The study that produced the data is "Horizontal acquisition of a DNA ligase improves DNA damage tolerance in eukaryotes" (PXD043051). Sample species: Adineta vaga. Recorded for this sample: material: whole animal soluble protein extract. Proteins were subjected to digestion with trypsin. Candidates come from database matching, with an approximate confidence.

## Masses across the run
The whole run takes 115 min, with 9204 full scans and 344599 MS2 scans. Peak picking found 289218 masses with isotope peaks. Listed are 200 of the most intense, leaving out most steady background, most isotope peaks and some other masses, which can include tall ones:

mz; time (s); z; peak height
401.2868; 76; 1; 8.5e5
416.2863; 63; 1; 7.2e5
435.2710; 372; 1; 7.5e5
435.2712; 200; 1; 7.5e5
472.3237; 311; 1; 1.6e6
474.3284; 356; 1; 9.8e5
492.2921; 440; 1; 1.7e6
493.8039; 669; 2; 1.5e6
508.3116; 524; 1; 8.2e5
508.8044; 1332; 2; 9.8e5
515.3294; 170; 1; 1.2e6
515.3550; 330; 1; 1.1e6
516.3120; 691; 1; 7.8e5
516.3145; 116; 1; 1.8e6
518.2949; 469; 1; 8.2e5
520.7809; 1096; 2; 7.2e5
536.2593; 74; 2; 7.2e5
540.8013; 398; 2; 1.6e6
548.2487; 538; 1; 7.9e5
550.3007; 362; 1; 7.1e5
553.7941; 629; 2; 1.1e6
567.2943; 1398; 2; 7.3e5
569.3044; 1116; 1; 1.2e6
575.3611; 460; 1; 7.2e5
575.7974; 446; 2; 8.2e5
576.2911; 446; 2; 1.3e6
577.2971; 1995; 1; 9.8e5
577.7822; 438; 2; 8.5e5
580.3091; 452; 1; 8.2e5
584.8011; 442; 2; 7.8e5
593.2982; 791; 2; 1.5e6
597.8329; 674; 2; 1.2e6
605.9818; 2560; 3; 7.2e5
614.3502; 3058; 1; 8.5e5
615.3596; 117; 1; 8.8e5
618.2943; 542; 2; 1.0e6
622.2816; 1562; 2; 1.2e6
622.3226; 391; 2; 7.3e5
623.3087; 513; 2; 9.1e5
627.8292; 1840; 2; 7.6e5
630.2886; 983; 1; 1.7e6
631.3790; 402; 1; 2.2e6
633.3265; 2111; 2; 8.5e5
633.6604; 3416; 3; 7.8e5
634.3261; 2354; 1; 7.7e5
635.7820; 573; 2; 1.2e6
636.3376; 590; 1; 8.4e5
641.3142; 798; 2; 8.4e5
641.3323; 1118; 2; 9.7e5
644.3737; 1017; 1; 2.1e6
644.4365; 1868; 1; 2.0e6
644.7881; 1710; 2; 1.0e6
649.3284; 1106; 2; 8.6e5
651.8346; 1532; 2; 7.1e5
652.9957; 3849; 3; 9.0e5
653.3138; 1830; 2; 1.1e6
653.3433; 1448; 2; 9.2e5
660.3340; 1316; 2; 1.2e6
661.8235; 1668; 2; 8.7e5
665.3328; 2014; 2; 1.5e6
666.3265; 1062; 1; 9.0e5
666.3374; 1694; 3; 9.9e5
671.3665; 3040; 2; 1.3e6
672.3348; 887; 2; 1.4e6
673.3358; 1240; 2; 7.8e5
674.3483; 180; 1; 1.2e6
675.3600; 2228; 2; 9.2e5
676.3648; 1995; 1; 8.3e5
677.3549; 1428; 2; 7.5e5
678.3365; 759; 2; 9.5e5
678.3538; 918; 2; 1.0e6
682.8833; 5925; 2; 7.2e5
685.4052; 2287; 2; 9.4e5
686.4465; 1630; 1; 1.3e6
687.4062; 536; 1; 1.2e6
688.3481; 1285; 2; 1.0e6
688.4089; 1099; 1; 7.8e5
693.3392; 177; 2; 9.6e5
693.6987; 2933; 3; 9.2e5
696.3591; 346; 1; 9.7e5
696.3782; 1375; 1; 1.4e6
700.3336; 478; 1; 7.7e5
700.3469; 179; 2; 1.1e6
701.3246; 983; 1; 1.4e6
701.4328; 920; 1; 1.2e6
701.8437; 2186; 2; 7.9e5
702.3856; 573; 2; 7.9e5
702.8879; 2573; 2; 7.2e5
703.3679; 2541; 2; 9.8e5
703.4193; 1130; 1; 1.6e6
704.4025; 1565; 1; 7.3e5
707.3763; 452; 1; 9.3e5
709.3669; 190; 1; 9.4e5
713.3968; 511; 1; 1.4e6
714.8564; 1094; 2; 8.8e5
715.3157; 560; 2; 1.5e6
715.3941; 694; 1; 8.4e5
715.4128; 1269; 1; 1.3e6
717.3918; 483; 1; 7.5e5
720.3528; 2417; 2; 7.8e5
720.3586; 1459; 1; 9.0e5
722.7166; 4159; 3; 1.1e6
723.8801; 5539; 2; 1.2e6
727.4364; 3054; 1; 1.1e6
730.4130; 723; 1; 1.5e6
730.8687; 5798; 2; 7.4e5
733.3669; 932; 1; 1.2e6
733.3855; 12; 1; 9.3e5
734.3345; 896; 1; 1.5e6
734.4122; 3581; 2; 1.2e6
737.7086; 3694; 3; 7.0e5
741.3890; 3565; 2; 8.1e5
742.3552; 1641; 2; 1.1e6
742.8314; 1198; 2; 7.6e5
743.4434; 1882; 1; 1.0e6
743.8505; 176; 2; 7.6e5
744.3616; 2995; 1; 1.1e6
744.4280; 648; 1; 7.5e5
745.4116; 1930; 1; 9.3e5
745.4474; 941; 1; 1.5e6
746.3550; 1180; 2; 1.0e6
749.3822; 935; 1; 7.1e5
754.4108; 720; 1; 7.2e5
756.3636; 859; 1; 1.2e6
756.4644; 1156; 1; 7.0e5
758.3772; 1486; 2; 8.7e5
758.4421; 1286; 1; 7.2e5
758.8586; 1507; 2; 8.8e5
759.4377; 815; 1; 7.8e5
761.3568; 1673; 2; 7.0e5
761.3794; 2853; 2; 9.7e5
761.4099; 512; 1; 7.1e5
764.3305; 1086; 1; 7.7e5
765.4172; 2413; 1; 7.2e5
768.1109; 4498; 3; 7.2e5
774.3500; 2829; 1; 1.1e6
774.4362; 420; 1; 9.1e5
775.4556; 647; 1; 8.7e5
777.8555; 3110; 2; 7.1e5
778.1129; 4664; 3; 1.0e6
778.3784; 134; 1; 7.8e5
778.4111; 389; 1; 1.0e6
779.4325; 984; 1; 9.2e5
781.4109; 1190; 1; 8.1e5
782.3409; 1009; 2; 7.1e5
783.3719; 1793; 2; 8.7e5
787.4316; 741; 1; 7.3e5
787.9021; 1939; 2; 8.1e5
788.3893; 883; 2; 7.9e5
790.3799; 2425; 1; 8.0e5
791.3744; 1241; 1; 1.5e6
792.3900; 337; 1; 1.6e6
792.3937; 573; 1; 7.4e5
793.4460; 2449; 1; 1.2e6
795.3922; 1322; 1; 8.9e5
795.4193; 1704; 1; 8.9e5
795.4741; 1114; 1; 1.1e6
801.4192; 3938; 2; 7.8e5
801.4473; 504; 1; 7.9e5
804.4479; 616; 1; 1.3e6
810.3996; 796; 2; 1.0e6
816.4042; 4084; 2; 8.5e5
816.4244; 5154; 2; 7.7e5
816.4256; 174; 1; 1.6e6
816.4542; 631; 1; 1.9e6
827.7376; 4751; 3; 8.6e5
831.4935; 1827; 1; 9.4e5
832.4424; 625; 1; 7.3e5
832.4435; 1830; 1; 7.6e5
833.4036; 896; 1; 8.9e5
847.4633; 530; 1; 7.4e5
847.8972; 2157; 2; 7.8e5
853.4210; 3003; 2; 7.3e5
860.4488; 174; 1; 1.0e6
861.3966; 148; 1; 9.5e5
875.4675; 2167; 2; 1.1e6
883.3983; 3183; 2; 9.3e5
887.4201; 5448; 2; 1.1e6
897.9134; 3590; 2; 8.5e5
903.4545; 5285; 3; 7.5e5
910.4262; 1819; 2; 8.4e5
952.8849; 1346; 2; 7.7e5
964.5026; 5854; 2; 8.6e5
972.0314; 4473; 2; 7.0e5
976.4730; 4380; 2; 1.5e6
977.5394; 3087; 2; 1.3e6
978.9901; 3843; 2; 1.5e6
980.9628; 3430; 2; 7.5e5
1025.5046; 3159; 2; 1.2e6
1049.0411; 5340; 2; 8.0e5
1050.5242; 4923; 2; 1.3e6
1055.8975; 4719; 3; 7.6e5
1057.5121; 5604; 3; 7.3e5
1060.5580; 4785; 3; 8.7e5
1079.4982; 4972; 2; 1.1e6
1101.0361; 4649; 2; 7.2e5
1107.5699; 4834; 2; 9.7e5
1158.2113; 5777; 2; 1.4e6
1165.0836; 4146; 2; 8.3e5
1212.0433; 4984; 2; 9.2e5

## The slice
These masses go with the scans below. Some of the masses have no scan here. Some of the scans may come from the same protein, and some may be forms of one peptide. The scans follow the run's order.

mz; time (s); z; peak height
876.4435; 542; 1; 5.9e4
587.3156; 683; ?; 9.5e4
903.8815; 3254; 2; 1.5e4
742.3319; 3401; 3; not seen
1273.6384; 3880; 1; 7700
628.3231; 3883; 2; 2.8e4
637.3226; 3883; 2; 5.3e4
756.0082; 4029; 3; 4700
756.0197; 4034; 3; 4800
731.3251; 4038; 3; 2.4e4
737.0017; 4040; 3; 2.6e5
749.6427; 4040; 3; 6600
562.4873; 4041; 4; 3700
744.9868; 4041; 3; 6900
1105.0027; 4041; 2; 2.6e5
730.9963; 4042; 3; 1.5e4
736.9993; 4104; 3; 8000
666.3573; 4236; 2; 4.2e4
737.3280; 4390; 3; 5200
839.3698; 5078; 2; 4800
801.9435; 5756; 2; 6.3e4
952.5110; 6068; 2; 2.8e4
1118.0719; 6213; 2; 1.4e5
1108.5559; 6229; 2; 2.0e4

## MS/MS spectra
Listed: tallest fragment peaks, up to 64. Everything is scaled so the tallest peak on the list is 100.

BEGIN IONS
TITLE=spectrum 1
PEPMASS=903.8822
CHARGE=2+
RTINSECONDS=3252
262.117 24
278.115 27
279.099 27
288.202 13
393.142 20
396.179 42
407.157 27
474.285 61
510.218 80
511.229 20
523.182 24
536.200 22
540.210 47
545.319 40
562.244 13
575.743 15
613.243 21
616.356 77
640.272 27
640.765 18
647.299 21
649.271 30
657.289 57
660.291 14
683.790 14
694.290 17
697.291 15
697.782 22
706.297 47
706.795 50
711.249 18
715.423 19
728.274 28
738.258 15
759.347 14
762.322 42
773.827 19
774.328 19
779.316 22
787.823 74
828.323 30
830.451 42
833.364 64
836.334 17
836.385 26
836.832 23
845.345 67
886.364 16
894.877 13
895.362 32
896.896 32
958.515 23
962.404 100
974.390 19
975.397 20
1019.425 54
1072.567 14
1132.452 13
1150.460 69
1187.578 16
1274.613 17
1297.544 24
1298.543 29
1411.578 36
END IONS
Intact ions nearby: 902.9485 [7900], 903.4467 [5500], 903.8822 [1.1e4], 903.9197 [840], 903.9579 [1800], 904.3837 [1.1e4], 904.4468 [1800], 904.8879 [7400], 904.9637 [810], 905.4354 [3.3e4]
Proposed peptides:
- STNTKDDAEGMFNYDV [high]
From: Myosin alkali light chain (B3G3X5, Adineta vaga)
Identified fragments:
y3+ +YDV	396.18
y4+ +N	510.22
y5+ +F	657.29
y7+ +GM	845.35
y8+ +E	974.39
b6+	647.30
b7+ +D	762.32
b8+ +A	833.36
b9+ +E	962.40
b10+ +G	1019.43
b11+ +M	1150.46
b11++	575.74
b12+ +F	1297.54
b12++	649.27
b13+ +N	1411.58
b13++	706.30
b14++ +Y	787.82
y5-NH3+	640.27
y7-NH3+	828.32
b11-H2O+	1132.45
b12-NH3++	640.77
b13-H2O++	697.29
b13-NH3++	697.78
b14-NH3++	779.32
b15-H2O++	836.33
b15-NH3++	836.83
parent-H2O++	894.88
parent-NH3++	895.36
internal FN	262.12
internal NY	278.12
internal YD	279.10
internal NYD	393.14
internal FNYD	540.21
b13++ iso1	706.80
y8+ iso1	975.40
b12+ iso1	1298.54

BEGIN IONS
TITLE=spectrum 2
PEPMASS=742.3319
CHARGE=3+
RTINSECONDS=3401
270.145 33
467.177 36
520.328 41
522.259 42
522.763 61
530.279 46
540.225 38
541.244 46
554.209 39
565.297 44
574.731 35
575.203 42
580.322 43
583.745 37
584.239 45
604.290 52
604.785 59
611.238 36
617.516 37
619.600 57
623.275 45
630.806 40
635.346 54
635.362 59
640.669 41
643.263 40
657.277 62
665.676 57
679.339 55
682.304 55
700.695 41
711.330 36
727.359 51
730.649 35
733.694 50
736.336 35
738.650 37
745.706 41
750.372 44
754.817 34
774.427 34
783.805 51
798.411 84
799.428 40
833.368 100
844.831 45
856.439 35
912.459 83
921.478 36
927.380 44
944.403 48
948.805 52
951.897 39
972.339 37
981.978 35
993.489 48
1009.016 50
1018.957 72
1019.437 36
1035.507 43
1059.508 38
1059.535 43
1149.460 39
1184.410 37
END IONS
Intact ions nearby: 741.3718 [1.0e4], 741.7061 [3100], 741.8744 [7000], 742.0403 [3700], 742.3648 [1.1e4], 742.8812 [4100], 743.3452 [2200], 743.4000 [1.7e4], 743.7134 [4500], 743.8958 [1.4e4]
Proposed peptides:
- STNTKDDAEGM(ox)FNYDVFVR [fairly high]
From: Myosin alkali light chain (B3G3X5, Adineta vaga)
Identified fragments:
y4+	520.33
y5+ +D	635.35
y6+ +Y	798.41
y7+ +N	912.46
y8+ +F	1059.54
y8++	530.28
y17++	1018.96
b8+	833.37
b10+ +EG	1019.44
b11++ +M(ox)	583.75
b12++ +F	657.28
b9-H2O+	944.40
b11-NH3+	1149.46
b11-H2O++	574.73
b15-NH3++	844.83
parent-H2O+++	736.34

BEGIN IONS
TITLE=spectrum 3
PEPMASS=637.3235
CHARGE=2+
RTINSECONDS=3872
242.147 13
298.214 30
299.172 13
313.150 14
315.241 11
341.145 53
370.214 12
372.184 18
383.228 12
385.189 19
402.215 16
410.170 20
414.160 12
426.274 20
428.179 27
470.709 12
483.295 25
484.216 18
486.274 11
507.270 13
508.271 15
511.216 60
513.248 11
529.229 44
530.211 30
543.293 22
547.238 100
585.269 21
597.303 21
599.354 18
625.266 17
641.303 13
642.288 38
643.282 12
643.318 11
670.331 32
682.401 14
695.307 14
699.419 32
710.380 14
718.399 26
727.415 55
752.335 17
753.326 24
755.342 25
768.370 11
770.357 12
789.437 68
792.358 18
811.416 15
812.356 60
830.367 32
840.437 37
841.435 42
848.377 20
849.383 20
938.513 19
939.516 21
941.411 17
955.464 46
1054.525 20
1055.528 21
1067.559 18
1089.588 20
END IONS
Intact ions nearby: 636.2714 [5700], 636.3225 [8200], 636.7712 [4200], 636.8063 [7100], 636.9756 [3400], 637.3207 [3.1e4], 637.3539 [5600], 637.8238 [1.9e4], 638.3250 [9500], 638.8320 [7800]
Proposed peptides:
- ALLQGPFPNEST [fairly high]
From: Myosin alkali light chain (B3G3X5, Adineta vaga)
Identified fragments:
y5+	547.24
y8+ +GPF	848.38
b3+ +ALL	298.21
b4+ +Q	426.27
b5+ +G	483.30
b7+ +PF	727.42
b9+ +PN	938.51
b10+ +E	1067.56
y5-H2O+	529.23
y5-NH3+	530.21
y8-H2O+	830.37
a7+	699.42
internal LQG	299.17
internal PNE	341.15
internal PNES	428.18
internal PFPNE	585.27
y8+ iso1	849.38
b9+ iso1	939.52

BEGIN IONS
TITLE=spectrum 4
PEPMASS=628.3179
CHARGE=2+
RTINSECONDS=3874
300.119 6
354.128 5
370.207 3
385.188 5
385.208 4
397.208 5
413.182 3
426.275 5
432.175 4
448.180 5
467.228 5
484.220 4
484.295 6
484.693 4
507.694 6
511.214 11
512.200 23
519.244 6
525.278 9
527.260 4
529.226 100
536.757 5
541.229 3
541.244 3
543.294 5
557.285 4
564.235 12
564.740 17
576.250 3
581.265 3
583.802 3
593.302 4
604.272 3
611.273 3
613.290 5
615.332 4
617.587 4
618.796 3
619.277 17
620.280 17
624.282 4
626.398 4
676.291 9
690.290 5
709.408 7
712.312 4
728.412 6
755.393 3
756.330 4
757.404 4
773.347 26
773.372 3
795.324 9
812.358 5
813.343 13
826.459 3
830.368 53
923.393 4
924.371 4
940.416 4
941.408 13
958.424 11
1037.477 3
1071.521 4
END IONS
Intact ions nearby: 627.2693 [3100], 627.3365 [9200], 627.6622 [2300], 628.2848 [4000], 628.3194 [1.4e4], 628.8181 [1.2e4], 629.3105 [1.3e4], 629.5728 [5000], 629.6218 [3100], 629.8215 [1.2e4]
Proposed peptides:
- ALLQGPFPNE(-h2o)ST [low]
- ALLQGPFPNEST(-h2o) [very low]
- ALLQGPFPNES(-h2o)T [very low]
The doubt is over which residue is modified.
From: Myosin alkali light chain (B3G3X5, Adineta vaga)
Identified fragments for the leading candidate:
y4+	432.18
y5+ +P	529.23
y6+ +F	676.29
y7+ +P	773.35
y8+ +G	830.37
y9+ +Q	958.42
y10+ +L	1071.52
b4+	426.28
y3-H2O+	300.12
y5-H2O+	511.21
y5-NH3+	512.20
y7-NH3+	756.33
y8-H2O+	812.36
y8-NH3+	813.34
y9-H2O+	940.42
y9-NH3+	941.41
b7-H2O+	709.41

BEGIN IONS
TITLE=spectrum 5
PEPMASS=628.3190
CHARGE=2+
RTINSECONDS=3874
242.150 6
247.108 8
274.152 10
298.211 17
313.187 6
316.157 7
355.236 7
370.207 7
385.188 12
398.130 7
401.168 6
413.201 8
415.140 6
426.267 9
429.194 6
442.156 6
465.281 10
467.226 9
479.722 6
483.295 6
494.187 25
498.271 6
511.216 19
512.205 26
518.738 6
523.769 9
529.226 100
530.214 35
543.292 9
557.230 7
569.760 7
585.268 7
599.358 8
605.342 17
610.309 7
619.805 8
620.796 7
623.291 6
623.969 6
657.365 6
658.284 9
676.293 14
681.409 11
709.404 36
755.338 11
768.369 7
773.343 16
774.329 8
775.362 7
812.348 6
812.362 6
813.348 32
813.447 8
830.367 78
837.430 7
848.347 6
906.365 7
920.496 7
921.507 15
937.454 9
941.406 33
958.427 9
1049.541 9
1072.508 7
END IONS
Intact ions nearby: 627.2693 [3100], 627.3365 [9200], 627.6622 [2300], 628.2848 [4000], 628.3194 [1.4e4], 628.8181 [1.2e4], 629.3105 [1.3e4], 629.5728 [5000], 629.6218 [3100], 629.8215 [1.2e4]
Proposed peptides:
- ALLQGPFPNE(-h2o)ST [very low]
- ALLQGPFPNEST(-h2o) [very low]
- ALLQGPFPNES(-h2o)T [very low]
The doubt is over which residue is modified.
From: Myosin alkali light chain (B3G3X5, Adineta vaga)
Identified fragments for the leading candidate:
y5+	529.23
y6+ +F	676.29
y7+ +P	773.34
y8+ +G	830.37
y9+ +Q	958.43
b3+ +ALL	298.21
b4+ +Q	426.27
b5+ +G	483.30
b10+	1049.54
y4-NH3+	415.14
y5-H2O+	511.22
y5-NH3+	512.21
y6-H2O+	658.28
y7-H2O+	755.34
y8-H2O+	812.36
y8-NH3+	813.35
y9-NH3+	941.41
b5-H2O+	465.28
b7-H2O+	709.40
b9-H2O+	920.50
parent-NH3++	619.81
internal LQ	242.15
internal LLQ	355.24

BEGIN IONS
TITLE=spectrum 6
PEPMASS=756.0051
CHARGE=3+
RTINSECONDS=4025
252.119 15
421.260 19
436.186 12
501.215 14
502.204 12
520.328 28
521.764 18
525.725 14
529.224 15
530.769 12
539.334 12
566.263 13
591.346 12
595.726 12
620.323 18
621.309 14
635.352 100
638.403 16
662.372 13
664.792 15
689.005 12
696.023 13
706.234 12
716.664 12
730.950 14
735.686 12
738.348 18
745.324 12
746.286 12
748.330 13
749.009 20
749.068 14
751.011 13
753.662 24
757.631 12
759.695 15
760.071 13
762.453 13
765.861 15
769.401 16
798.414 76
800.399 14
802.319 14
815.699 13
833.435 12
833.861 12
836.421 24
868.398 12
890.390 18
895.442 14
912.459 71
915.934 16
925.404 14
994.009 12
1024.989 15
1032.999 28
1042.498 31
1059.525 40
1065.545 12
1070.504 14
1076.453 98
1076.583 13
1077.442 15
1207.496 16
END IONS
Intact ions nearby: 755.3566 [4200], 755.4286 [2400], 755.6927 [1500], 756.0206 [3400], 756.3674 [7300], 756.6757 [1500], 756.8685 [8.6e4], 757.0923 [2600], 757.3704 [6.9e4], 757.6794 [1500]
Proposed peptides:
- STNTK(cam)DDAEGMFNYDVFVR [very low]
From: Myosin alkali light chain (B3G3X5, Adineta vaga), if the peptide is right
Identified fragments:
y3+ +FVR	421.26
y4+ +V	520.33
y5+ +D	635.35
y6+ +Y	798.41
y7+ +N	912.46
y8+ +F	1059.53
b8+	890.39
b10+ +EG	1076.45
b11+ +M	1207.50
y7-NH3+	895.44
y8-NH3+	1042.50
b7-NH3+	802.32
b9-H2O++	501.22

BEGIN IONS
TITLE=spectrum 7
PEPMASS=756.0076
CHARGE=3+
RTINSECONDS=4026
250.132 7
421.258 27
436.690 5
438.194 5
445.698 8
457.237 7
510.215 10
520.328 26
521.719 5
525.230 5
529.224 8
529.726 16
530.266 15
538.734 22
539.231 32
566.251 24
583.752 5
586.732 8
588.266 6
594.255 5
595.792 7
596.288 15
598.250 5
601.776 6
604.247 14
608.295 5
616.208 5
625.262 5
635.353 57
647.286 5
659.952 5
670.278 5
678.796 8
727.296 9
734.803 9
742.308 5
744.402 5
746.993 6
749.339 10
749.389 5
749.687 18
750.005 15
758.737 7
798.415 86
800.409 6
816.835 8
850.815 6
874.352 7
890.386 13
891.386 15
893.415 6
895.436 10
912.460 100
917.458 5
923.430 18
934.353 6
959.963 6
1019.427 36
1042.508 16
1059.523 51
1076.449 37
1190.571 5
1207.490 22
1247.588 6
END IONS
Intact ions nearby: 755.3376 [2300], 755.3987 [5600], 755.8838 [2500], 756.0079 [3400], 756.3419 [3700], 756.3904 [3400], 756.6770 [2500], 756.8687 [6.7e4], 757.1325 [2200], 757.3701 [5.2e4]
Compared with scan 2, this peptide measures about 41.03 Da heavier. The peaks in common include scan 2's y4+, y5+, y6+, y7+, y8+ and y8++. Shifted by that mass, divided by the ion's charge: scan 2's b11++ to 604.25.
Proposed peptides:
- STNTK(cam)DDAEGMFNYDVFVR [medium]
From: Myosin alkali light chain (B3G3X5, Adineta vaga), if the peptide is right
Identified fragments:
y3+ +FVR	421.26
y4+ +V	520.33
y5+ +D	635.35
y6+ +Y	798.42
y7+ +N	912.46
y8+ +F	1059.52
y8++	530.27
y9+ +M	1190.57
y9++	595.79
y10+ +G	1247.59
b8+	890.39
b8++	445.70
b9+ +E	1019.43
b9++	510.22
b10+ +G	1076.45
b10++	538.73
b11+ +M	1207.49
b11++	604.25
b13++ +FN	734.80
y7-NH3+	895.44
y8-NH3+	1042.51
b8-H2O++	436.69
b10-H2O++	529.73
parent-H2O+++	750.01

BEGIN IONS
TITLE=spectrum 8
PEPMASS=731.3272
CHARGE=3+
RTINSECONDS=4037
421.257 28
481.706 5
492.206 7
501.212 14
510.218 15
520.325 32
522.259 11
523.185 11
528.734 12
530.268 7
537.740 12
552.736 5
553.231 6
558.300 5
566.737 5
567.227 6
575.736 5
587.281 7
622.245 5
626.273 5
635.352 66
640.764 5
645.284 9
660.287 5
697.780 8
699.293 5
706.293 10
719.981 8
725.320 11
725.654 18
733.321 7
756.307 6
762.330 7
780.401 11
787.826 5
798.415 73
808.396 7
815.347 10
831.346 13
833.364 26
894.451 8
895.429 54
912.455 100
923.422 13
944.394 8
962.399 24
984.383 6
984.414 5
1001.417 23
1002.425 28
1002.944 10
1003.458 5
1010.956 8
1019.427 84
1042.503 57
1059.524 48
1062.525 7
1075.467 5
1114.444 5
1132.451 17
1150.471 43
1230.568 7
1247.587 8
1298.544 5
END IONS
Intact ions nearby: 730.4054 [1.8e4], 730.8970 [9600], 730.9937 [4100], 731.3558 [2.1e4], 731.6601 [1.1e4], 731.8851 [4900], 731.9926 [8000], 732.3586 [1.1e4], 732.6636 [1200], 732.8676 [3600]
Compared with scan 2, the neutral mass is about 33.01 Da lighter. The peaks in common include that scan's b8+, b10+, y4+, y5+ and y6+.
Proposed peptides:
- STNTKDDAEGMFN(-nh3)YDVFVR [low]
From: Myosin alkali light chain (B3G3X5, Adineta vaga), if the peptide is right
Identified fragments:
y3+ +FVR	421.26
y4+ +V	520.33
y5+ +D	635.35
y6+ +Y	798.42
y7+ +N(-nh3)	895.43
y8+ +F	1042.50
y9++ +M	587.28
y10+ +G	1230.57
b7+	762.33
b8+ +A	833.36
b9+ +E	962.40
b9++	481.71
b10+ +G	1019.43
b10++	510.22
b11+ +M	1150.47
b11++	575.74
b13++ +FN(-nh3)	697.78
y6-H2O+	780.40
b8-H2O+	815.35
b9-H2O+	944.39
b10-H2O+	1001.42
b10-H2O++	501.21
b11-H2O+	1132.45
b11-H2O++	566.74
b11-NH3++	567.23
b12-NH3++	640.76
parent-H2O+++	725.32
parent-NH3+++	725.65
internal FN(-nh3)YD	523.19
b10-H2O+ iso1	1002.43

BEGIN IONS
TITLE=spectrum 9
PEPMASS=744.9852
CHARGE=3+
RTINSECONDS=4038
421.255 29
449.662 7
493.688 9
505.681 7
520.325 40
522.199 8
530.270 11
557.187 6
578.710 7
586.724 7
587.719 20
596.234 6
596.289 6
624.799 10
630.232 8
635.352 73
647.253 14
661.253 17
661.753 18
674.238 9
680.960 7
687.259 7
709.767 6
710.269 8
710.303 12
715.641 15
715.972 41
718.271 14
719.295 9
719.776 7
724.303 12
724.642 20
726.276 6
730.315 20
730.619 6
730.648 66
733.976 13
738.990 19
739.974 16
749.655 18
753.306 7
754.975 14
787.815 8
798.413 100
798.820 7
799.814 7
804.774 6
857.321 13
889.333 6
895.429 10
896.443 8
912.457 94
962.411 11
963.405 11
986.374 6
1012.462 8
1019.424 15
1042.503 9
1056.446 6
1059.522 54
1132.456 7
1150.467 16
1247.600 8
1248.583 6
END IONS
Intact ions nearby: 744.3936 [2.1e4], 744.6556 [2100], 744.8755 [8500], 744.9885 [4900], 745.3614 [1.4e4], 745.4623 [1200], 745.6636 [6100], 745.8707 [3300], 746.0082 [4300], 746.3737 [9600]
Relative to scan 2, this peptide measures about 7.96 Da heavier. Shared peaks include that scan's y4+, y5+, y6+, y7+, y8+ and y8++. Moved by the same mass, divided by the ion's charge: scan 2's b11++ to 587.72, b12++ to 661.25.
Proposed peptides:
- STNTKDDAEGMFNYDVFVR with an aluminium ion in place of three protons (+23.958 Da); the site is not settled [fairly high]
From: Myosin alkali light chain (B3G3X5, Adineta vaga)
Identified fragments:
y3+ +FVR	421.26
y4+ +V	520.33
y5+ +D	635.35
y6+ +Y	798.41
y7+ +N	912.46
y8+ +F	1059.52
y8++	530.27
y10+ +GM	1247.60
b8+	857.32
b9+ +E	986.37
b9++	493.69
b10++ +G	522.20
b11++ +M	587.72
b12++ +F	661.25
b13++ +N	718.27
b14++ +Y	799.81
y7-NH3+	895.43
y8-NH3+	1042.50
b11-H2O++	578.71
b13-NH3++	709.77
parent-H2O+++	738.99
b12++ iso1	661.75
b13-NH3++ iso1	710.27

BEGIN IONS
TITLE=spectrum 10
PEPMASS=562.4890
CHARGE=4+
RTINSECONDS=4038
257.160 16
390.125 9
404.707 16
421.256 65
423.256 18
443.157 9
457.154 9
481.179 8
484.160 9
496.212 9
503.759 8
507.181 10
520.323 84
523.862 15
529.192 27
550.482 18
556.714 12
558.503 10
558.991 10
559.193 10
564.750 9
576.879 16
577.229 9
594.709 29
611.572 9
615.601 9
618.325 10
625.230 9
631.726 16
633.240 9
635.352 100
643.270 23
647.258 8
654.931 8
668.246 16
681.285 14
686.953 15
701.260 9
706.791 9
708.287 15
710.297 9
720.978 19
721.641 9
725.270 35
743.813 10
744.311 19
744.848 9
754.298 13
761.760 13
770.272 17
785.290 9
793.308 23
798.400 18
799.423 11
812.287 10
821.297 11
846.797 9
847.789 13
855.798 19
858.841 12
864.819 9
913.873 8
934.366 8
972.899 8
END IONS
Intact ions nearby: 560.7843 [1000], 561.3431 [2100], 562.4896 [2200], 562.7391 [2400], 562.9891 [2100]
Compared with scan 9, the neutral mass is about 13.99 Da heavier. Shared peaks include scan 9's y3+, y4+, y5+ and y6+. Moved by the same mass, divided by the ion's charge: scan 9's b10++ to 529.19, b11++ to 594.71, b12++ to 668.25, b13++ to 725.27.
Proposed peptides:
- STNTKDDAEGMFNYDVFVR and a calcium ion in place of two protons (+37.947 Da), position not fixed by the fragments [fairly high]
From: Myosin alkali light chain (B3G3X5, Adineta vaga)
Identified fragments:
y3+ +FVR	421.26
y4+ +V	520.32
y5+ +D	635.35
y6+ +Y	798.40
y16++	972.90
y17+++ +N	686.95
b10++	529.19
b11++ +M	594.71
b12++ +F	668.25
b13++ +N	725.27
y2-NH3+	257.16
y5-NH3+	618.33
y15-NH3++	913.87
b15-NH3++	855.80

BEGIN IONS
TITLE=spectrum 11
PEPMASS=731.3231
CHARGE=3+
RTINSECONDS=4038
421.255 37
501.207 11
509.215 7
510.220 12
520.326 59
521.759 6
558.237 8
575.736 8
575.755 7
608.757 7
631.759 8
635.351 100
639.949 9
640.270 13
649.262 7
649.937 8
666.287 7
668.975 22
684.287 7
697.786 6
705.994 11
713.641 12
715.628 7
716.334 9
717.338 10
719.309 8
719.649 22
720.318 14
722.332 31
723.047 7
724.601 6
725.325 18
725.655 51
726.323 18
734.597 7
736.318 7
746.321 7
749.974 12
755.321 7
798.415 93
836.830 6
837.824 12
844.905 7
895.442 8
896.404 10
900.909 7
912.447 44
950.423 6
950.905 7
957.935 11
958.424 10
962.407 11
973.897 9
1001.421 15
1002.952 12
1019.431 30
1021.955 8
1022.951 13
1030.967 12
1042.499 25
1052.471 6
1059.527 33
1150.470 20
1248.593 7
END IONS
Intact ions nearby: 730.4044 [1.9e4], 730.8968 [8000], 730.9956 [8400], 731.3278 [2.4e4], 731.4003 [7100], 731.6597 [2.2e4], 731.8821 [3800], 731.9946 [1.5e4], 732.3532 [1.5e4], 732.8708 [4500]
Proposed peptides:
- STNTKDDAEGMFN(-nh3)YDVFVR [very low]
From: Myosin alkali light chain (B3G3X5, Adineta vaga), if the peptide is right
Identified fragments:
y3+ +FVR	421.26
y4+ +V	520.33
y5+ +D	635.35
y6+ +Y	798.42
y7+ +N(-nh3)	895.44
y8+ +F	1042.50
y8++	521.76
b9+	962.41
b10+ +G	1019.43
b10++	510.22
b11+ +M	1150.47
b11++	575.74
b13++ +FN(-nh3)	697.79
b15++ +YD	836.83
b10-H2O+	1001.42
b10-H2O++	501.21
b12-H2O++	640.27
b17-H2O++	950.91
parent-H2O+++	725.33
parent-NH3+++	725.66

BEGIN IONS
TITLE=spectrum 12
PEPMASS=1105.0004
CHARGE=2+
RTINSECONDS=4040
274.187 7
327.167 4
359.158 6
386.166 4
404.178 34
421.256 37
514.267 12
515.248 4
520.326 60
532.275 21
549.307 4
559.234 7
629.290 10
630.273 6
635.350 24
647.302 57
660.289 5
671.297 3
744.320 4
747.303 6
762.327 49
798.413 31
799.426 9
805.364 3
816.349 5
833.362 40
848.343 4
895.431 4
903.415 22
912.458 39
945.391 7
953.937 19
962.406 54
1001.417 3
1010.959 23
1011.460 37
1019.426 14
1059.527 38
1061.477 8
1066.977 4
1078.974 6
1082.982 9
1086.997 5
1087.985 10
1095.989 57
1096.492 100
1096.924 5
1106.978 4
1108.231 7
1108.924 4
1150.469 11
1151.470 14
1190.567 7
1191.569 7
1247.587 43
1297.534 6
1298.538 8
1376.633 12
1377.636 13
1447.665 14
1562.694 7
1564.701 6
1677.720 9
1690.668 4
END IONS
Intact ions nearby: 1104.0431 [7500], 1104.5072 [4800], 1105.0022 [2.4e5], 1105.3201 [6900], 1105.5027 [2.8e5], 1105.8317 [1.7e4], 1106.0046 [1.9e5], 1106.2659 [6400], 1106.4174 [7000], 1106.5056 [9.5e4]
Compared with scan 2, the neutral mass is about 15.99 Da lighter. Shared peaks include that scan's b8+, b10+, y4+, y5+, y6+, y7+ and y8+. Moved by the same mass, divided by the ion's charge: scan 2's y17++ to 1010.96.
Proposed peptides:
- STNTKDDAEGMFNYDVFVR [high]
From: Myosin alkali light chain (B3G3X5, Adineta vaga)
Identified fragments:
y2+ +VR	274.19
y3+ +F	421.26
y4+ +V	520.33
y5+ +D	635.35
y6+ +Y	798.41
y7+ +N	912.46
y8+ +F	1059.53
y9+ +M	1190.57
y10+ +G	1247.59
y11+ +E	1376.63
y12+ +A	1447.67
y13+ +D	1562.69
y14+ +D	1677.72
y15++ +K	903.42
y16++ +T	953.94
y17++ +N	1010.96
y18++ +T	1061.48
b4+	404.18
b5+ +K	532.28
b6+ +D	647.30
b7+ +D	762.33
b8+ +A	833.36
b9+ +E	962.41
b10+ +G	1019.43
b11+ +M	1150.47
b12+ +F	1297.53
y7-NH3+	895.43
b4-H2O+	386.17
b5-H2O+	514.27
b5-NH3+	515.25
b6-H2O+	629.29
b6-NH3+	630.27
b7-H2O+	744.32
b10-H2O+	1001.42
a8+	805.36
parent-H2O++	1095.99
parent-NH3++	1096.49
internal KDD	359.16
y17++ iso1	1011.46
b11+ iso1	1151.47
y9+ iso1	1191.57
b12+ iso1	1298.54
y11+ iso1	1377.64

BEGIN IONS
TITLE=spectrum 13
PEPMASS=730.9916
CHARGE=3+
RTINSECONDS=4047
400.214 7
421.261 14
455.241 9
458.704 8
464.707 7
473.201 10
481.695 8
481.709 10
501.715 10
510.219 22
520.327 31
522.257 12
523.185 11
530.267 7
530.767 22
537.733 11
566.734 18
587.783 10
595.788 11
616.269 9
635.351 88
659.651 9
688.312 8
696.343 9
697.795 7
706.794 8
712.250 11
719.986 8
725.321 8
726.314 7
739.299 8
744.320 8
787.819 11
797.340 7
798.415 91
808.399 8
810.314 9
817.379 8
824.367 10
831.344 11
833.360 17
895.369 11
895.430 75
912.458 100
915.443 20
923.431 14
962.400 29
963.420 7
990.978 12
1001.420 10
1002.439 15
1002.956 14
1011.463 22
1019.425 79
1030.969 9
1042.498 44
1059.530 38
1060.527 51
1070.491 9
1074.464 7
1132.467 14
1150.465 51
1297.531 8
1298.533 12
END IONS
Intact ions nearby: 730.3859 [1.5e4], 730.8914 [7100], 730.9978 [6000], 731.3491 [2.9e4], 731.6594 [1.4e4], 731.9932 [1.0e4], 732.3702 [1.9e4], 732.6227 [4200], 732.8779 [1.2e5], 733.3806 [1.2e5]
Proposed peptides: not identified

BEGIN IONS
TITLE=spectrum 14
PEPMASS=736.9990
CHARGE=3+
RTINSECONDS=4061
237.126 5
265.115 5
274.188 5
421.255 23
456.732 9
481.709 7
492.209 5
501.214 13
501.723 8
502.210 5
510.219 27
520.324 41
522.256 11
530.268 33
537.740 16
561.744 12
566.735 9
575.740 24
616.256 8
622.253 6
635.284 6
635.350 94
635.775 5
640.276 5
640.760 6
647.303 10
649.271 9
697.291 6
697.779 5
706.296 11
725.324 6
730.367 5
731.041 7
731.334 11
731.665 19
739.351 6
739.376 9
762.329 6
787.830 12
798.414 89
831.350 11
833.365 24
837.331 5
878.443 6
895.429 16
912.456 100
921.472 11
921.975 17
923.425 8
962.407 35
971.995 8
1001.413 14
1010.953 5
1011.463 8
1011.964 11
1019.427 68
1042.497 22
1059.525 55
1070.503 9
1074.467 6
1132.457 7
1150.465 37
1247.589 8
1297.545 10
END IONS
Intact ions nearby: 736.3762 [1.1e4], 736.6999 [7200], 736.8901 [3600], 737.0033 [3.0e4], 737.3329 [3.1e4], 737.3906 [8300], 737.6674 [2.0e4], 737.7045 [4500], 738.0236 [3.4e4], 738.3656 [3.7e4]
The same neutral mass as scan 12, at another charge and at about the same time. Shared peaks include scan 12's y3+, y4+, y5+, y6+, y7+, y8+, y10+ and y17++.
Proposed peptides:
- STNTKDDAEGMFNYDVFVR [high]
From: Myosin alkali light chain (B3G3X5, Adineta vaga)
Identified fragments:
y2+ +VR	274.19
y3+ +F	421.26
y4+ +V	520.32
y5+ +D	635.35
y6+ +Y	798.41
y7+ +N	912.46
y7++	456.73
y8+ +F	1059.53
y8++	530.27
y10+ +GM	1247.59
y17++	1010.95
b6+	647.30
b7+ +D	762.33
b8+ +A	833.37
b9+ +E	962.41
b9++	481.71
b10+ +G	1019.43
b10++	510.22
b11+ +M	1150.47
b11++	575.74
b12+ +F	1297.55
b12++	649.27
b13++ +N	706.30
b14++ +Y	787.83
y7-NH3+	895.43
y8-NH3+	1042.50
b10-H2O+	1001.41
b10-H2O++	501.21
b11-H2O+	1132.46
b11-H2O++	566.74
b12-H2O++	640.28
b12-NH3++	640.76
b13-H2O++	697.29
b13-NH3++	697.78
parent-NH3+++	731.33
internal NYDV	492.21
parent-NH3+++ iso1	731.67
y17++ iso1	1011.46
y17++ iso2	1011.96

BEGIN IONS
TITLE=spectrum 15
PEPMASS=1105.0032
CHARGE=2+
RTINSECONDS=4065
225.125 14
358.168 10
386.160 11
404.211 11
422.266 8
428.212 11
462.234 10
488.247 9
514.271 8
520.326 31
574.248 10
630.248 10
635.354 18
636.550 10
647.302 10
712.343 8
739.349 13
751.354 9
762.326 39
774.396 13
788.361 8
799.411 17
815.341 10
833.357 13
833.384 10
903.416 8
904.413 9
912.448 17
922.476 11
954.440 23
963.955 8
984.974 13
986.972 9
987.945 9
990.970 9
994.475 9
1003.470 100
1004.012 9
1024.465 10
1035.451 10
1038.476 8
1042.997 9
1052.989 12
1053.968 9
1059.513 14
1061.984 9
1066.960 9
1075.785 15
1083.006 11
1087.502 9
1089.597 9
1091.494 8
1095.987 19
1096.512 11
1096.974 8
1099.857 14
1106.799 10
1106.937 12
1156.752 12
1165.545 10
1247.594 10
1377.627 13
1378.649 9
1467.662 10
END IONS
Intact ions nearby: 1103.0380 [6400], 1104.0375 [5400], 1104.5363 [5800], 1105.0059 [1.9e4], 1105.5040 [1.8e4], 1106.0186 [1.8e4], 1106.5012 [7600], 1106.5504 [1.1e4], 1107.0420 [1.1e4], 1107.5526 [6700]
The same precursor as scan 12 and at about the same time. Shared peaks include scan 12's b6+, b7+, y4+, y5+, y10+ and y15++.
Proposed peptides:
- STNTKDDAEGMFNYDVFVR [high]
From: Myosin alkali light chain (B3G3X5, Adineta vaga)
Identified fragments:
y4+	520.33
y5+ +D	635.35
y10+	1247.59
y15++	903.42
b6+	647.30
b7+ +D	762.33
parent-H2O++	1095.99

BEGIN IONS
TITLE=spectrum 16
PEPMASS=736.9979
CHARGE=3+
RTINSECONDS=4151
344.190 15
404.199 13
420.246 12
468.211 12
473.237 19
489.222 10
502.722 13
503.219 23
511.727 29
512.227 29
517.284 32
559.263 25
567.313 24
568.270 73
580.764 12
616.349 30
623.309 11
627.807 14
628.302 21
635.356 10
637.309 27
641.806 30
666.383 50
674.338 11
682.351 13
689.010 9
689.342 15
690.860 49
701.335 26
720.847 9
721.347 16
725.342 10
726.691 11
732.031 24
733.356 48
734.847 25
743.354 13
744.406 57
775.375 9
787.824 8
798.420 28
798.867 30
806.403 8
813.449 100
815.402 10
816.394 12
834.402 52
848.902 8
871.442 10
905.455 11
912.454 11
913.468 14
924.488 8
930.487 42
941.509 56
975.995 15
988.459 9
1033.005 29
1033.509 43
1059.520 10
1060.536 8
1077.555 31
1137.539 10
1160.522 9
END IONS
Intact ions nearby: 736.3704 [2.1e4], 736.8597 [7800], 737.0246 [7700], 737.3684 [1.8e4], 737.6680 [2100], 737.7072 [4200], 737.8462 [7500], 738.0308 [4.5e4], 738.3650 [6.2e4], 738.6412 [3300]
Same precursor as scan 14. Shared peaks include that scan's b14++, y5+, y6+, y7+ and y8+.
Proposed peptides:
- STNTKDDAEGMFNYDVFVR [low]
From: Myosin alkali light chain (B3G3X5, Adineta vaga), if the peptide is right
Identified fragments:
y5+	635.36
y6+ +Y	798.42
y7+ +N	912.45
y8+ +F	1059.52
b14++	787.82

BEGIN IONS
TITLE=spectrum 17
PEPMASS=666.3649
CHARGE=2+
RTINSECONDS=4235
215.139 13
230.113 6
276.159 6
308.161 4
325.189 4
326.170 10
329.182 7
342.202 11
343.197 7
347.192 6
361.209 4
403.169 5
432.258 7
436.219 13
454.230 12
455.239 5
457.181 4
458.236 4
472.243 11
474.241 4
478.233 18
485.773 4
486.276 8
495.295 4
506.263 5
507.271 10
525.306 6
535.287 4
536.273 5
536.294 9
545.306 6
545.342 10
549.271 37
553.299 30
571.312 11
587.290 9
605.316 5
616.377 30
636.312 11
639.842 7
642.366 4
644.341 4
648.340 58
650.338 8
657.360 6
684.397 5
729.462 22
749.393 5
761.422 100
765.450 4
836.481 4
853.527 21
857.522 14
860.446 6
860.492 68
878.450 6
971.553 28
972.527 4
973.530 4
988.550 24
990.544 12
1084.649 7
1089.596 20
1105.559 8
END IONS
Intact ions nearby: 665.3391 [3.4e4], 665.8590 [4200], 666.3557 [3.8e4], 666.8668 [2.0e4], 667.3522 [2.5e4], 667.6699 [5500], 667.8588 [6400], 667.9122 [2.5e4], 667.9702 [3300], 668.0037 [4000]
Proposed peptides:
- ELTQVLVAMAEK [high]
From: Myosin alkali light chain (B3G3X5, Adineta vaga)
Identified fragments:
y2+ +EK	276.16
y3+ +A	347.19
y4+ +M	478.23
y5+ +A	549.27
y6+ +V	648.34
y7+ +L	761.42
y8+ +V	860.49
y9+ +Q	988.55
y10+ +T	1089.60
y10++	545.31
b4+	472.24
b5+ +V	571.31
b6+ +L	684.40
y3-H2O+	329.18
y9-H2O++	485.77
y10-H2O++	536.29
b3-H2O+	326.17
b4-H2O+	454.23
b5-H2O+	553.30
b7-H2O+	765.45
b8-H2O+	836.48
a2+	215.14
parent-H2O++	657.36
internal TQ	230.11
internal LTQ-H2O	325.19
internal LTQ	343.20

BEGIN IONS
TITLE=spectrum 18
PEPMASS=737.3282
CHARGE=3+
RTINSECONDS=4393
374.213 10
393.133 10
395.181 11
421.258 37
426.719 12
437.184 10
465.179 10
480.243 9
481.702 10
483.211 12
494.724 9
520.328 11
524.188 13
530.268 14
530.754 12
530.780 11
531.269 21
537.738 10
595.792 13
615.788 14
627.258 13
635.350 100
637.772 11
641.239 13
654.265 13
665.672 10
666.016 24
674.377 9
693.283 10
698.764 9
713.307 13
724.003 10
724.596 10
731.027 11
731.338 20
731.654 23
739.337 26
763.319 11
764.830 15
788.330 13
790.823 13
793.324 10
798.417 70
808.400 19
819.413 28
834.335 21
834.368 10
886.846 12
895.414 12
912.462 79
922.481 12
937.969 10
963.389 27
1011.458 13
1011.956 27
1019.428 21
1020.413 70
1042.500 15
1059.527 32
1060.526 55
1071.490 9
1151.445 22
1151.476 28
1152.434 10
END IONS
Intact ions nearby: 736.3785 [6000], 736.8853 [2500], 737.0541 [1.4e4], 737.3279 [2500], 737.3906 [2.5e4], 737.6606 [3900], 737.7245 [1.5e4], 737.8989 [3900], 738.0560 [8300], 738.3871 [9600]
Against scan 12, this peptide measures about 0.98 Da heavier. Shared peaks include that scan's y3+, y4+, y5+, y6+, y7+ and y8+. Shifted by that mass: scan 12's b7+ to 763.32, b8+ to 834.34, b9+ to 963.39, b10+ to 1020.41, b11+ to 1151.45.
Proposed peptides:
- STN(deam)TKDDAEGMFNYDVFVR [fairly high]
From: Myosin alkali light chain (B3G3X5, Adineta vaga)
Identified fragments:
y3+ +FVR	421.26
y4+ +V	520.33
y5+ +D	635.35
y6+ +Y	798.42
y7+ +N	912.46
y8+ +F	1059.53
y8++	530.27
y9++ +M	595.79
y17++	1011.46
b7+	763.32
b8+ +A	834.34
b9+ +E	963.39
b10+ +G	1020.41
b11+ +M	1151.45
b14++ +FNY	788.33
y7-NH3+	895.41
y8-NH3+	1042.50
y10-NH3++	615.79
b12-NH3++	641.24
b16-NH3++	886.85
parent-H2O+++	731.34
parent-NH3+++	731.65
internal EGMF	465.18
y17++ iso1	1011.96

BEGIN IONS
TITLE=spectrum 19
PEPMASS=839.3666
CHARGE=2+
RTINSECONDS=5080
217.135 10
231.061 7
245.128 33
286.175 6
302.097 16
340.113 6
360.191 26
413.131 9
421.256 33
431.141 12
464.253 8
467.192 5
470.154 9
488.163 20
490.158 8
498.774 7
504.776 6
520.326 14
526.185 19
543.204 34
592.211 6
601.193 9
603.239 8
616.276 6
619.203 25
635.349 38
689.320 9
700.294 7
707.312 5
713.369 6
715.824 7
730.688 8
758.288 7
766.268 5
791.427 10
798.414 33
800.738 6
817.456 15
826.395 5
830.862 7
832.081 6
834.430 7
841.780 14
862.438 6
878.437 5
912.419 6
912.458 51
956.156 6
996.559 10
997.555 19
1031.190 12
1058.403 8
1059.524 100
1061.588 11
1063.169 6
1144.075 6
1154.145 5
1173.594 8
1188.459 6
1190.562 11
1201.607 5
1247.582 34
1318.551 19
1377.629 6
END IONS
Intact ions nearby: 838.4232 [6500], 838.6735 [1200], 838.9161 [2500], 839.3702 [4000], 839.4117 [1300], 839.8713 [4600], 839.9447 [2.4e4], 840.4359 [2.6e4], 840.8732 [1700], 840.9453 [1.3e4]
Against scan 14, the neutral mass is about 531.26 Da lighter. Shared peaks include that scan's y3+, y4+, y5+, y6+, y7+, y8+ and y10+. Moved by the same mass: scan 14's b9+ to 431.14 (b4+ here), b10+ to 488.16 (b5+ here), b11+ to 619.20 (b6+ here).
Proposed peptides:
- DDAEGMFNYDVFVR [high]
From: Myosin alkali light chain (B3G3X5, Adineta vaga)
Identified fragments:
y3+ +FVR	421.26
y4+ +V	520.33
y5+ +D	635.35
y6+ +Y	798.41
y7+ +N	912.46
y8+ +F	1059.52
y9+ +M	1190.56
y10+ +G	1247.58
b2+ +DD	231.06
b3+ +A	302.10
b4+ +E	431.14
b5+ +G	488.16
b6+ +M	619.20
b7+ +F	766.27
y12-NH3++	715.82
b4-H2O+	413.13
b5-H2O+	470.15
b6-H2O+	601.19

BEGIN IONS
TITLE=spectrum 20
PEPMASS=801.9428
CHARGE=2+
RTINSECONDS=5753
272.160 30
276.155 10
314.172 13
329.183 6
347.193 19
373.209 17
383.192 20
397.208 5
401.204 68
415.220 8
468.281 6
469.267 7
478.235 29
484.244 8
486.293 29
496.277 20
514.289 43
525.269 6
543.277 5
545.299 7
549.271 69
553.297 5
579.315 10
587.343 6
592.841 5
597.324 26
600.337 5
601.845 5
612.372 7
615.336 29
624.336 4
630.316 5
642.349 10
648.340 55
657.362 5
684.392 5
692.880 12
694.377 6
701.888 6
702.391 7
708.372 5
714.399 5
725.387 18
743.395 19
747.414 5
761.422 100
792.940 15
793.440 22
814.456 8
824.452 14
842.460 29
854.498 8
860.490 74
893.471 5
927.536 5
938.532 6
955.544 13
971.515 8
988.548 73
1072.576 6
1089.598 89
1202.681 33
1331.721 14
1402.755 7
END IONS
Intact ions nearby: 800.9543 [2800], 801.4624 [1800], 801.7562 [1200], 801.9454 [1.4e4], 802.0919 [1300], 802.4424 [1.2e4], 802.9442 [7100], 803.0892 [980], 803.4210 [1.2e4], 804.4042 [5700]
Relative to scan 17, this peptide measures about 271.16 Da heavier. The peaks in common include that scan's y4+, y5+, y6+, y7+, y8+, y9+, y10+ and y10++. Moved by the same mass: that scan's b4+ to 743.40 (b7+ here), b5+ to 842.46 (b8+ here), b6+ to 955.54 (b9+ here).
Proposed peptides:
- SLAELTQVLVAMAEK [high]
From: Myosin alkali light chain (B3G3X5, Adineta vaga)
Identified fragments:
y2+ +EK	276.16
y3+ +A	347.19
y4+ +M	478.24
y5+ +A	549.27
y6+ +V	648.34
y7+ +L	761.42
y8+ +V	860.49
y9+ +Q	988.55
y10+ +T	1089.60
y10++	545.30
y11+ +L	1202.68
y11++	601.85
y12+ +E	1331.72
y13+ +A	1402.76
y13++	701.89
b3+ +SLA	272.16
b4+ +E	401.20
b5+ +L	514.29
b6+ +T	615.34
b7+ +Q	743.40
b8+ +V	842.46
b9+ +L	955.54
y3-H2O+	329.18
y9-NH3+	971.52
y10-NH3+	1072.58
y11-H2O++	592.84
y12-H2O++	657.36
y13-H2O++	692.88
b4-H2O+	383.19
b5-H2O+	496.28
b6-H2O+	597.32
b7-H2O+	725.39
b8-H2O+	824.45
b9-NH3+	938.53
a4+	373.21
a5+	486.29
a6+	587.34
parent-H2O++	792.94
internal LAE	314.17
internal AELT	415.22
y13++ iso1	702.39
parent-H2O++ iso1	793.44

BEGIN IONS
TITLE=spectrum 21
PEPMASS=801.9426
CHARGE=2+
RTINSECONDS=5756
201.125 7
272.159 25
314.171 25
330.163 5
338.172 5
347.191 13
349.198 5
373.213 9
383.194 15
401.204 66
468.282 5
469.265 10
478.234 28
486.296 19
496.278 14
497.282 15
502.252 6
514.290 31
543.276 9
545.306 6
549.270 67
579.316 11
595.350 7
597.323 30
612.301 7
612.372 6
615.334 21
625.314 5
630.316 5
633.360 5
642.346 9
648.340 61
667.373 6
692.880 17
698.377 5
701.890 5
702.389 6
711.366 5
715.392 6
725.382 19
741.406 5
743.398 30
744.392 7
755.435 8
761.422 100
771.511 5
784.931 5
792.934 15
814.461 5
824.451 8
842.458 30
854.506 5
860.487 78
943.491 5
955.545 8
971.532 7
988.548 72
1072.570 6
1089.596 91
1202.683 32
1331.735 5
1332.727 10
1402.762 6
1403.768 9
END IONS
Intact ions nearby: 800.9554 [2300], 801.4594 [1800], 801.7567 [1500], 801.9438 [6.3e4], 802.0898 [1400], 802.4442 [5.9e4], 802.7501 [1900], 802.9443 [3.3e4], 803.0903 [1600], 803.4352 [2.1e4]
Same precursor as scan 20 and at about the same time. The peaks in common include scan 20's y8+, y9+, y10+, y10++, y11+, y12+, y13+ and y13++.
Proposed peptides:
- SLAELTQVLVAMAEK [high]
From: Myosin alkali light chain (B3G3X5, Adineta vaga)
Identified fragments:
y3+ +AEK	347.19
y4+ +M	478.23
y5+ +A	549.27
y6+ +V	648.34
y7+ +L	761.42
y8+ +V	860.49
y9+ +Q	988.55
y10+ +T	1089.60
y10++	545.31
y11+ +L	1202.68
y12+ +E	1331.74
y13+ +A	1402.76
y13++	701.89
b2+ +SL	201.13
b3+ +A	272.16
b4+ +E	401.20
b5+ +L	514.29
b6+ +T	615.33
b7+ +Q	743.40
b8+ +V	842.46
b9+ +L	955.55
y3-NH3+	330.16
y7-NH3+	744.39
y9-NH3+	971.53
y10-NH3+	1072.57
y13-H2O++	692.88
b4-H2O+	383.19
b5-H2O+	496.28
b6-H2O+	597.32
b7-H2O+	725.38
b8-H2O+	824.45
a5+	486.30
parent-H2O++	792.93
internal LAE	314.17
y13++ iso1	702.39
y13+ iso1	1403.77

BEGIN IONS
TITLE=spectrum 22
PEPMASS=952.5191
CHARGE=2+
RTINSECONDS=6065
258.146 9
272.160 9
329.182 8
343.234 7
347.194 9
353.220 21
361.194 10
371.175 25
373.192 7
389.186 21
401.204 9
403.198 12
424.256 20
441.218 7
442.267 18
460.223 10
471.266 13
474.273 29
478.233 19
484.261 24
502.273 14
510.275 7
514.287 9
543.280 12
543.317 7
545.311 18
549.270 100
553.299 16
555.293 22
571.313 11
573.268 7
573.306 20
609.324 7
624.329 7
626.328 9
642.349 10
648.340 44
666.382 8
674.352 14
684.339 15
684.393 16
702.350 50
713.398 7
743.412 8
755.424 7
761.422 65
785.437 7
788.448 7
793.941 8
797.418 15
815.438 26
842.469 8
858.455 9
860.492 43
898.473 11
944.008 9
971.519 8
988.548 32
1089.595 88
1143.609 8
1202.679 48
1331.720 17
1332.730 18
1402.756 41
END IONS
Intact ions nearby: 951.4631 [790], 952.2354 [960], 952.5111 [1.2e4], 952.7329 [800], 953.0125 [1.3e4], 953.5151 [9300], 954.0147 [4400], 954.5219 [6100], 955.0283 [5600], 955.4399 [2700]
Against scan 20, the neutral mass is about 301.15 Da heavier. The peaks in common include scan 20's y6+, y7+, y8+, y9+, y10+, y11+, y12+ and y13+. Moved by the same mass: scan 20's b3+ to 573.31 (b6+ here), b4+ to 702.35 (b7+ here), b5+ to 815.44 (b8+ here), b8+ to 1143.61 (b11+ here).
Proposed peptides:
- GLMSLAELTQVLVAMAEK [high]
From: Myosin alkali light chain (B3G3X5, Adineta vaga)
Identified fragments:
y3+ +AEK	347.19
y4+ +M	478.23
y5+ +A	549.27
y6+ +V	648.34
y7+ +L	761.42
y8+ +V	860.49
y9+ +Q	988.55
y10+ +T	1089.60
y11+ +L	1202.68
y12+ +E	1331.72
y13+ +A	1402.76
b4+	389.19
b5+ +L	502.27
b6+ +A	573.31
b7+ +E	702.35
b8+ +L	815.44
b11+ +TQV	1143.61
y2-H2O+	258.15
y3-H2O+	329.18
y4-H2O+	460.22
y7-H2O+	743.41
y9-NH3+	971.52
y16-H2O++	858.46
b4-H2O+	371.18
b5-H2O+	484.26
b6-H2O+	555.29
b7-H2O+	684.34
b8-H2O+	797.42
b9-H2O+	898.47
a5+	474.27
a6+	545.31
a7+	674.35
parent-NH3++	944.01
internal SLA	272.16
internal VAMA	373.19
internal SLAE	401.20
internal MSLA	403.20
internal LTQV	442.27
y12+ iso1	1332.73

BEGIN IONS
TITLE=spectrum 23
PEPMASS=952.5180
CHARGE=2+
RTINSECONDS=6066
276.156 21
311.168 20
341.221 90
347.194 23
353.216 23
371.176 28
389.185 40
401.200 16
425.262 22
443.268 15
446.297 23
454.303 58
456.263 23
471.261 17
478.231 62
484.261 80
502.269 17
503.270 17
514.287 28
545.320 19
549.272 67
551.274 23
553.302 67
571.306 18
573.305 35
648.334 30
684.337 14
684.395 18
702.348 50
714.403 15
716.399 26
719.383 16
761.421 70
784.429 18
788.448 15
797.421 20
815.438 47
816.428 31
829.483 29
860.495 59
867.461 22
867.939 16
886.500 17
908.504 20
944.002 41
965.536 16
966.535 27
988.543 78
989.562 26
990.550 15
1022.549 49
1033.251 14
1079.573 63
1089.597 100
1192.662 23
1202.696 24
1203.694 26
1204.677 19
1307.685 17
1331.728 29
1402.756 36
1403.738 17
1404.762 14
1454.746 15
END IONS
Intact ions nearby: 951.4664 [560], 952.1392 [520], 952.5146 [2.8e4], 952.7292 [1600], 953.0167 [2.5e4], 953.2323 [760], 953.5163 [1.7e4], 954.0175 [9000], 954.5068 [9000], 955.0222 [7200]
Same precursor as scan 22 and at about the same time. Recurring here: scan 22's y6+, y7+, y8+, y9+, y10+, y11+, y12+ and y13+.
Proposed peptides:
- GLMSLAELTQVLVAMAEK [high]
From: Myosin alkali light chain (B3G3X5, Adineta vaga)
Identified fragments:
y2+ +EK	276.16
y3+ +A	347.19
y4+ +M	478.23
y5+ +A	549.27
y6+ +V	648.33
y7+ +L	761.42
y8+ +V	860.50
y9+ +Q	988.54
y10+ +T	1089.60
y11+ +L	1202.70
y12+ +E	1331.73
y13+ +A	1402.76
y16++ +MSL	867.46
b4+	389.19
b5+ +L	502.27
b6+ +A	573.31
b7+ +E	702.35
b8+ +L	815.44
b4-H2O+	371.18
b5-H2O+	484.26
b7-H2O+	684.34
b8-H2O+	797.42
parent-NH3++	944.00
internal SLAE	401.20
y11+ iso1	1203.69

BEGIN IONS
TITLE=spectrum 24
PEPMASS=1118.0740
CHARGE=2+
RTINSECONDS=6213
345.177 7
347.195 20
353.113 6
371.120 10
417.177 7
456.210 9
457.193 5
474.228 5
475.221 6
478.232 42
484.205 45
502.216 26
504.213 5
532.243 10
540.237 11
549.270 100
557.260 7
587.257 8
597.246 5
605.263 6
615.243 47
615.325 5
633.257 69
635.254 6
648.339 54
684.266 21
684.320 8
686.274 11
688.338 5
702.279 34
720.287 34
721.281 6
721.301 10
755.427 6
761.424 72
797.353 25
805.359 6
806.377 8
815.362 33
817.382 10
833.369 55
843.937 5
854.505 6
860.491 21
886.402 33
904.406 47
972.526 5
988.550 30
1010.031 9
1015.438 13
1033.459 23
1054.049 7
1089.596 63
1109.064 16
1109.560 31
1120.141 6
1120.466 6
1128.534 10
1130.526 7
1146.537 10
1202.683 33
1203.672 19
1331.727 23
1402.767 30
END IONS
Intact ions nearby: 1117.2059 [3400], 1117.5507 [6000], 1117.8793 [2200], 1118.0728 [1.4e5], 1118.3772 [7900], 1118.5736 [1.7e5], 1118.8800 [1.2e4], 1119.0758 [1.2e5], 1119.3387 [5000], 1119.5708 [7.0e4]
Relative to scan 22, the neutral mass is about 331.11 Da heavier. Shared peaks include that scan's y6+, y7+, y8+, y9+, y10+, y11+, y12+ and y13+. Moved by the same mass: scan 22's b4+ to 720.29 (b7+ here), b5+ to 833.37 (b8+ here), b6+ to 904.41 (b9+ here), b7+ to 1033.46 (b10+ here), b8+ to 1146.54 (b11+ here).
Proposed peptides:
- ESN(deam)GLMSLAELTQVLVAMAEK [fairly high]
From: Myosin alkali light chain (B3G3X5, Adineta vaga)
Identified fragments:
y3+ +AEK	347.20
y4+ +M	478.23
y5+ +A	549.27
y6+ +V	648.34
y7+ +L	761.42
y8+ +V	860.49
y9+ +Q	988.55
y10+ +T	1089.60
y11+ +L	1202.68
y12+ +E	1331.73
y13+ +A	1402.77
y19++	1010.03
b5+	502.22
b6+ +M	633.26
b7+ +S	720.29
b8+ +L	833.37
b9+ +A	904.41
b10+ +E	1033.46
b11+ +L	1146.54
y5-NH3+	532.24
b4-H2O+	371.12
b5-H2O+	484.21
b6-H2O+	615.24
b7-H2O+	702.28
b8-H2O+	815.36
b9-H2O+	886.40
b10-H2O+	1015.44
b11-H2O+	1128.53
a6+	605.26
parent-H2O++	1109.06
parent-NH3++	1109.56

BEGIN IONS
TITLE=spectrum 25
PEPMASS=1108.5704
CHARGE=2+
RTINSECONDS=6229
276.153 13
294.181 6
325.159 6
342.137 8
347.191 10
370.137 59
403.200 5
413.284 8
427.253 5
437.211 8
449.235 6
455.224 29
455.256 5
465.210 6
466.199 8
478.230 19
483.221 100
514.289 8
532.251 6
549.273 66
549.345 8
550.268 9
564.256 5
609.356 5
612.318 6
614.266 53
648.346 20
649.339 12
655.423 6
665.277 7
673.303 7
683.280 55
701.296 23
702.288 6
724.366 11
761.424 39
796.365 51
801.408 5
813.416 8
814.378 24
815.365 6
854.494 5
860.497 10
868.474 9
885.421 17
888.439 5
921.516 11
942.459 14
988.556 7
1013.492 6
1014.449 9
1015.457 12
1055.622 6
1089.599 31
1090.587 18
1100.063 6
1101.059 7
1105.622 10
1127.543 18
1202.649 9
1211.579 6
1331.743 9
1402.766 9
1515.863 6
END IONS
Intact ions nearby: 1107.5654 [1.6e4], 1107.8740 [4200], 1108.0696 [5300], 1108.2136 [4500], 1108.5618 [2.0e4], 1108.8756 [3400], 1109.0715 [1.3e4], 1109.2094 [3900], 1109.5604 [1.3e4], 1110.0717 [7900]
Relative to scan 24, this peptide measures about 19.01 Da lighter. Shared peaks include scan 24's y5+, y6+, y7+, y8+, y9+, y10+, y12+ and y13+. Moved by the same mass: that scan's b5+ to 483.22, b7+ to 701.30, b8+ to 814.38, b10+ to 1014.45, b11+ to 1127.54.
Proposed peptides:
- (pyro)-ESNGLMSLAELTQVLVAMAEK [medium]
From: Myosin alkali light chain (B3G3X5, Adineta vaga), if the peptide is right
Identified fragments:
y2+ +EK	276.15
y3+ +A	347.19
y4+ +M	478.23
y5+ +A	549.27
y6+ +V	648.35
y7+ +L	761.42
y8+ +V	860.50
y9+ +Q	988.56
y10+ +T	1089.60
y12+ +EL	1331.74
y13+ +A	1402.77
y14+ +L	1515.86
b4+	370.14
b5+ +L	483.22
b6+ +M	614.27
b7+ +S	701.30
b8+ +L	814.38
b9+ +A	885.42
b10+ +E	1014.45
b11+ +L	1127.54
y5-NH3+	532.25
b5-H2O+	465.21
b5-NH3+	466.20
b7-H2O+	683.28
b8-H2O+	796.37
b12-NH3+	1211.58
a5+	455.22
a7+	673.30
parent-NH3++	1100.06
internal MSLA	403.20
internal LAEL	427.25

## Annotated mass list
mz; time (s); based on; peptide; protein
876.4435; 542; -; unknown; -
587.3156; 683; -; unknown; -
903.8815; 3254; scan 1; STNTKDDAEGMFNYDV; Myosin alkali light chain (B3G3X5)
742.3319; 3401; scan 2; STNTKDDAEGM(ox)FNYDVFVR; Myosin alkali light chain (B3G3X5)
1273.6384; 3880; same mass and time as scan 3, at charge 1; ALLQGPFPNEST; Myosin alkali light chain (B3G3X5)
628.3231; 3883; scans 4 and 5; ALLQGPFPNE(-h2o)ST (site uncertain); Myosin alkali light chain (B3G3X5)
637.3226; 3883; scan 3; ALLQGPFPNEST; Myosin alkali light chain (B3G3X5)
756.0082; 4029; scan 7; STNTK(cam)DDAEGMFNYDVFVR (uncertain); Myosin alkali light chain (B3G3X5), if the peptide is right
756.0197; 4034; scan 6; STNTK(cam)DDAEGMFNYDVFVR (only a guess); Myosin alkali light chain (B3G3X5), if the peptide is right
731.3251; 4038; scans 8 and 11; STNTKDDAEGMFN(-nh3)YDVFVR (uncertain); Myosin alkali light chain (B3G3X5), if the peptide is right
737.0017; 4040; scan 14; STNTKDDAEGMFNYDVFVR; Myosin alkali light chain (B3G3X5)
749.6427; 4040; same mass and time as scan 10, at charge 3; STNTKDDAEGMFNYDVFVR plus a calcium ion in place of two protons (+37.947 Da), site not determined; Myosin alkali light chain (B3G3X5)
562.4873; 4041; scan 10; STNTKDDAEGMFNYDVFVR and a calcium ion in place of two protons (+37.947 Da), position not fixed by the fragments; Myosin alkali light chain (B3G3X5)
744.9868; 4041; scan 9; STNTKDDAEGMFNYDVFVR, carrying an aluminium ion in place of three protons (+23.958 Da) at an undetermined site; Myosin alkali light chain (B3G3X5)
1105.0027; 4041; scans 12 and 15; STNTKDDAEGMFNYDVFVR; Myosin alkali light chain (B3G3X5)
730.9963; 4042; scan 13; unknown; -
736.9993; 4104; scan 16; STNTKDDAEGMFNYDVFVR (uncertain); Myosin alkali light chain (B3G3X5), if the peptide is right
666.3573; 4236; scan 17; ELTQVLVAMAEK; Myosin alkali light chain (B3G3X5)
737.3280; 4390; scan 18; STN(deam)TKDDAEGMFNYDVFVR; Myosin alkali light chain (B3G3X5)
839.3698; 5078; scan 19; DDAEGMFNYDVFVR; Myosin alkali light chain (B3G3X5)
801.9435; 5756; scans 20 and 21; SLAELTQVLVAMAEK; Myosin alkali light chain (B3G3X5)
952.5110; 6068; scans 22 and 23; GLMSLAELTQVLVAMAEK; Myosin alkali light chain (B3G3X5)
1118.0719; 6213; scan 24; ESN(deam)GLMSLAELTQVLVAMAEK; Myosin alkali light chain (B3G3X5)
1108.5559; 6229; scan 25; (pyro)-ESNGLMSLAELTQVLVAMAEK (uncertain); Myosin alkali light chain (B3G3X5), if the peptide is right

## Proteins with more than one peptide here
- Scans 1, 2, 3, 4, 5, 9, 10, 12, 14, 15, 17, 18, 19, 20, 21, 22, 23 and 24: 8 peptides of Myosin alkali light chain (B3G3X5, Adineta vaga). These scans cover residues 98-118 and 130-160 of its 160 residues. Scans 6, 7, 8, 11, 16 and 25 may belong here too.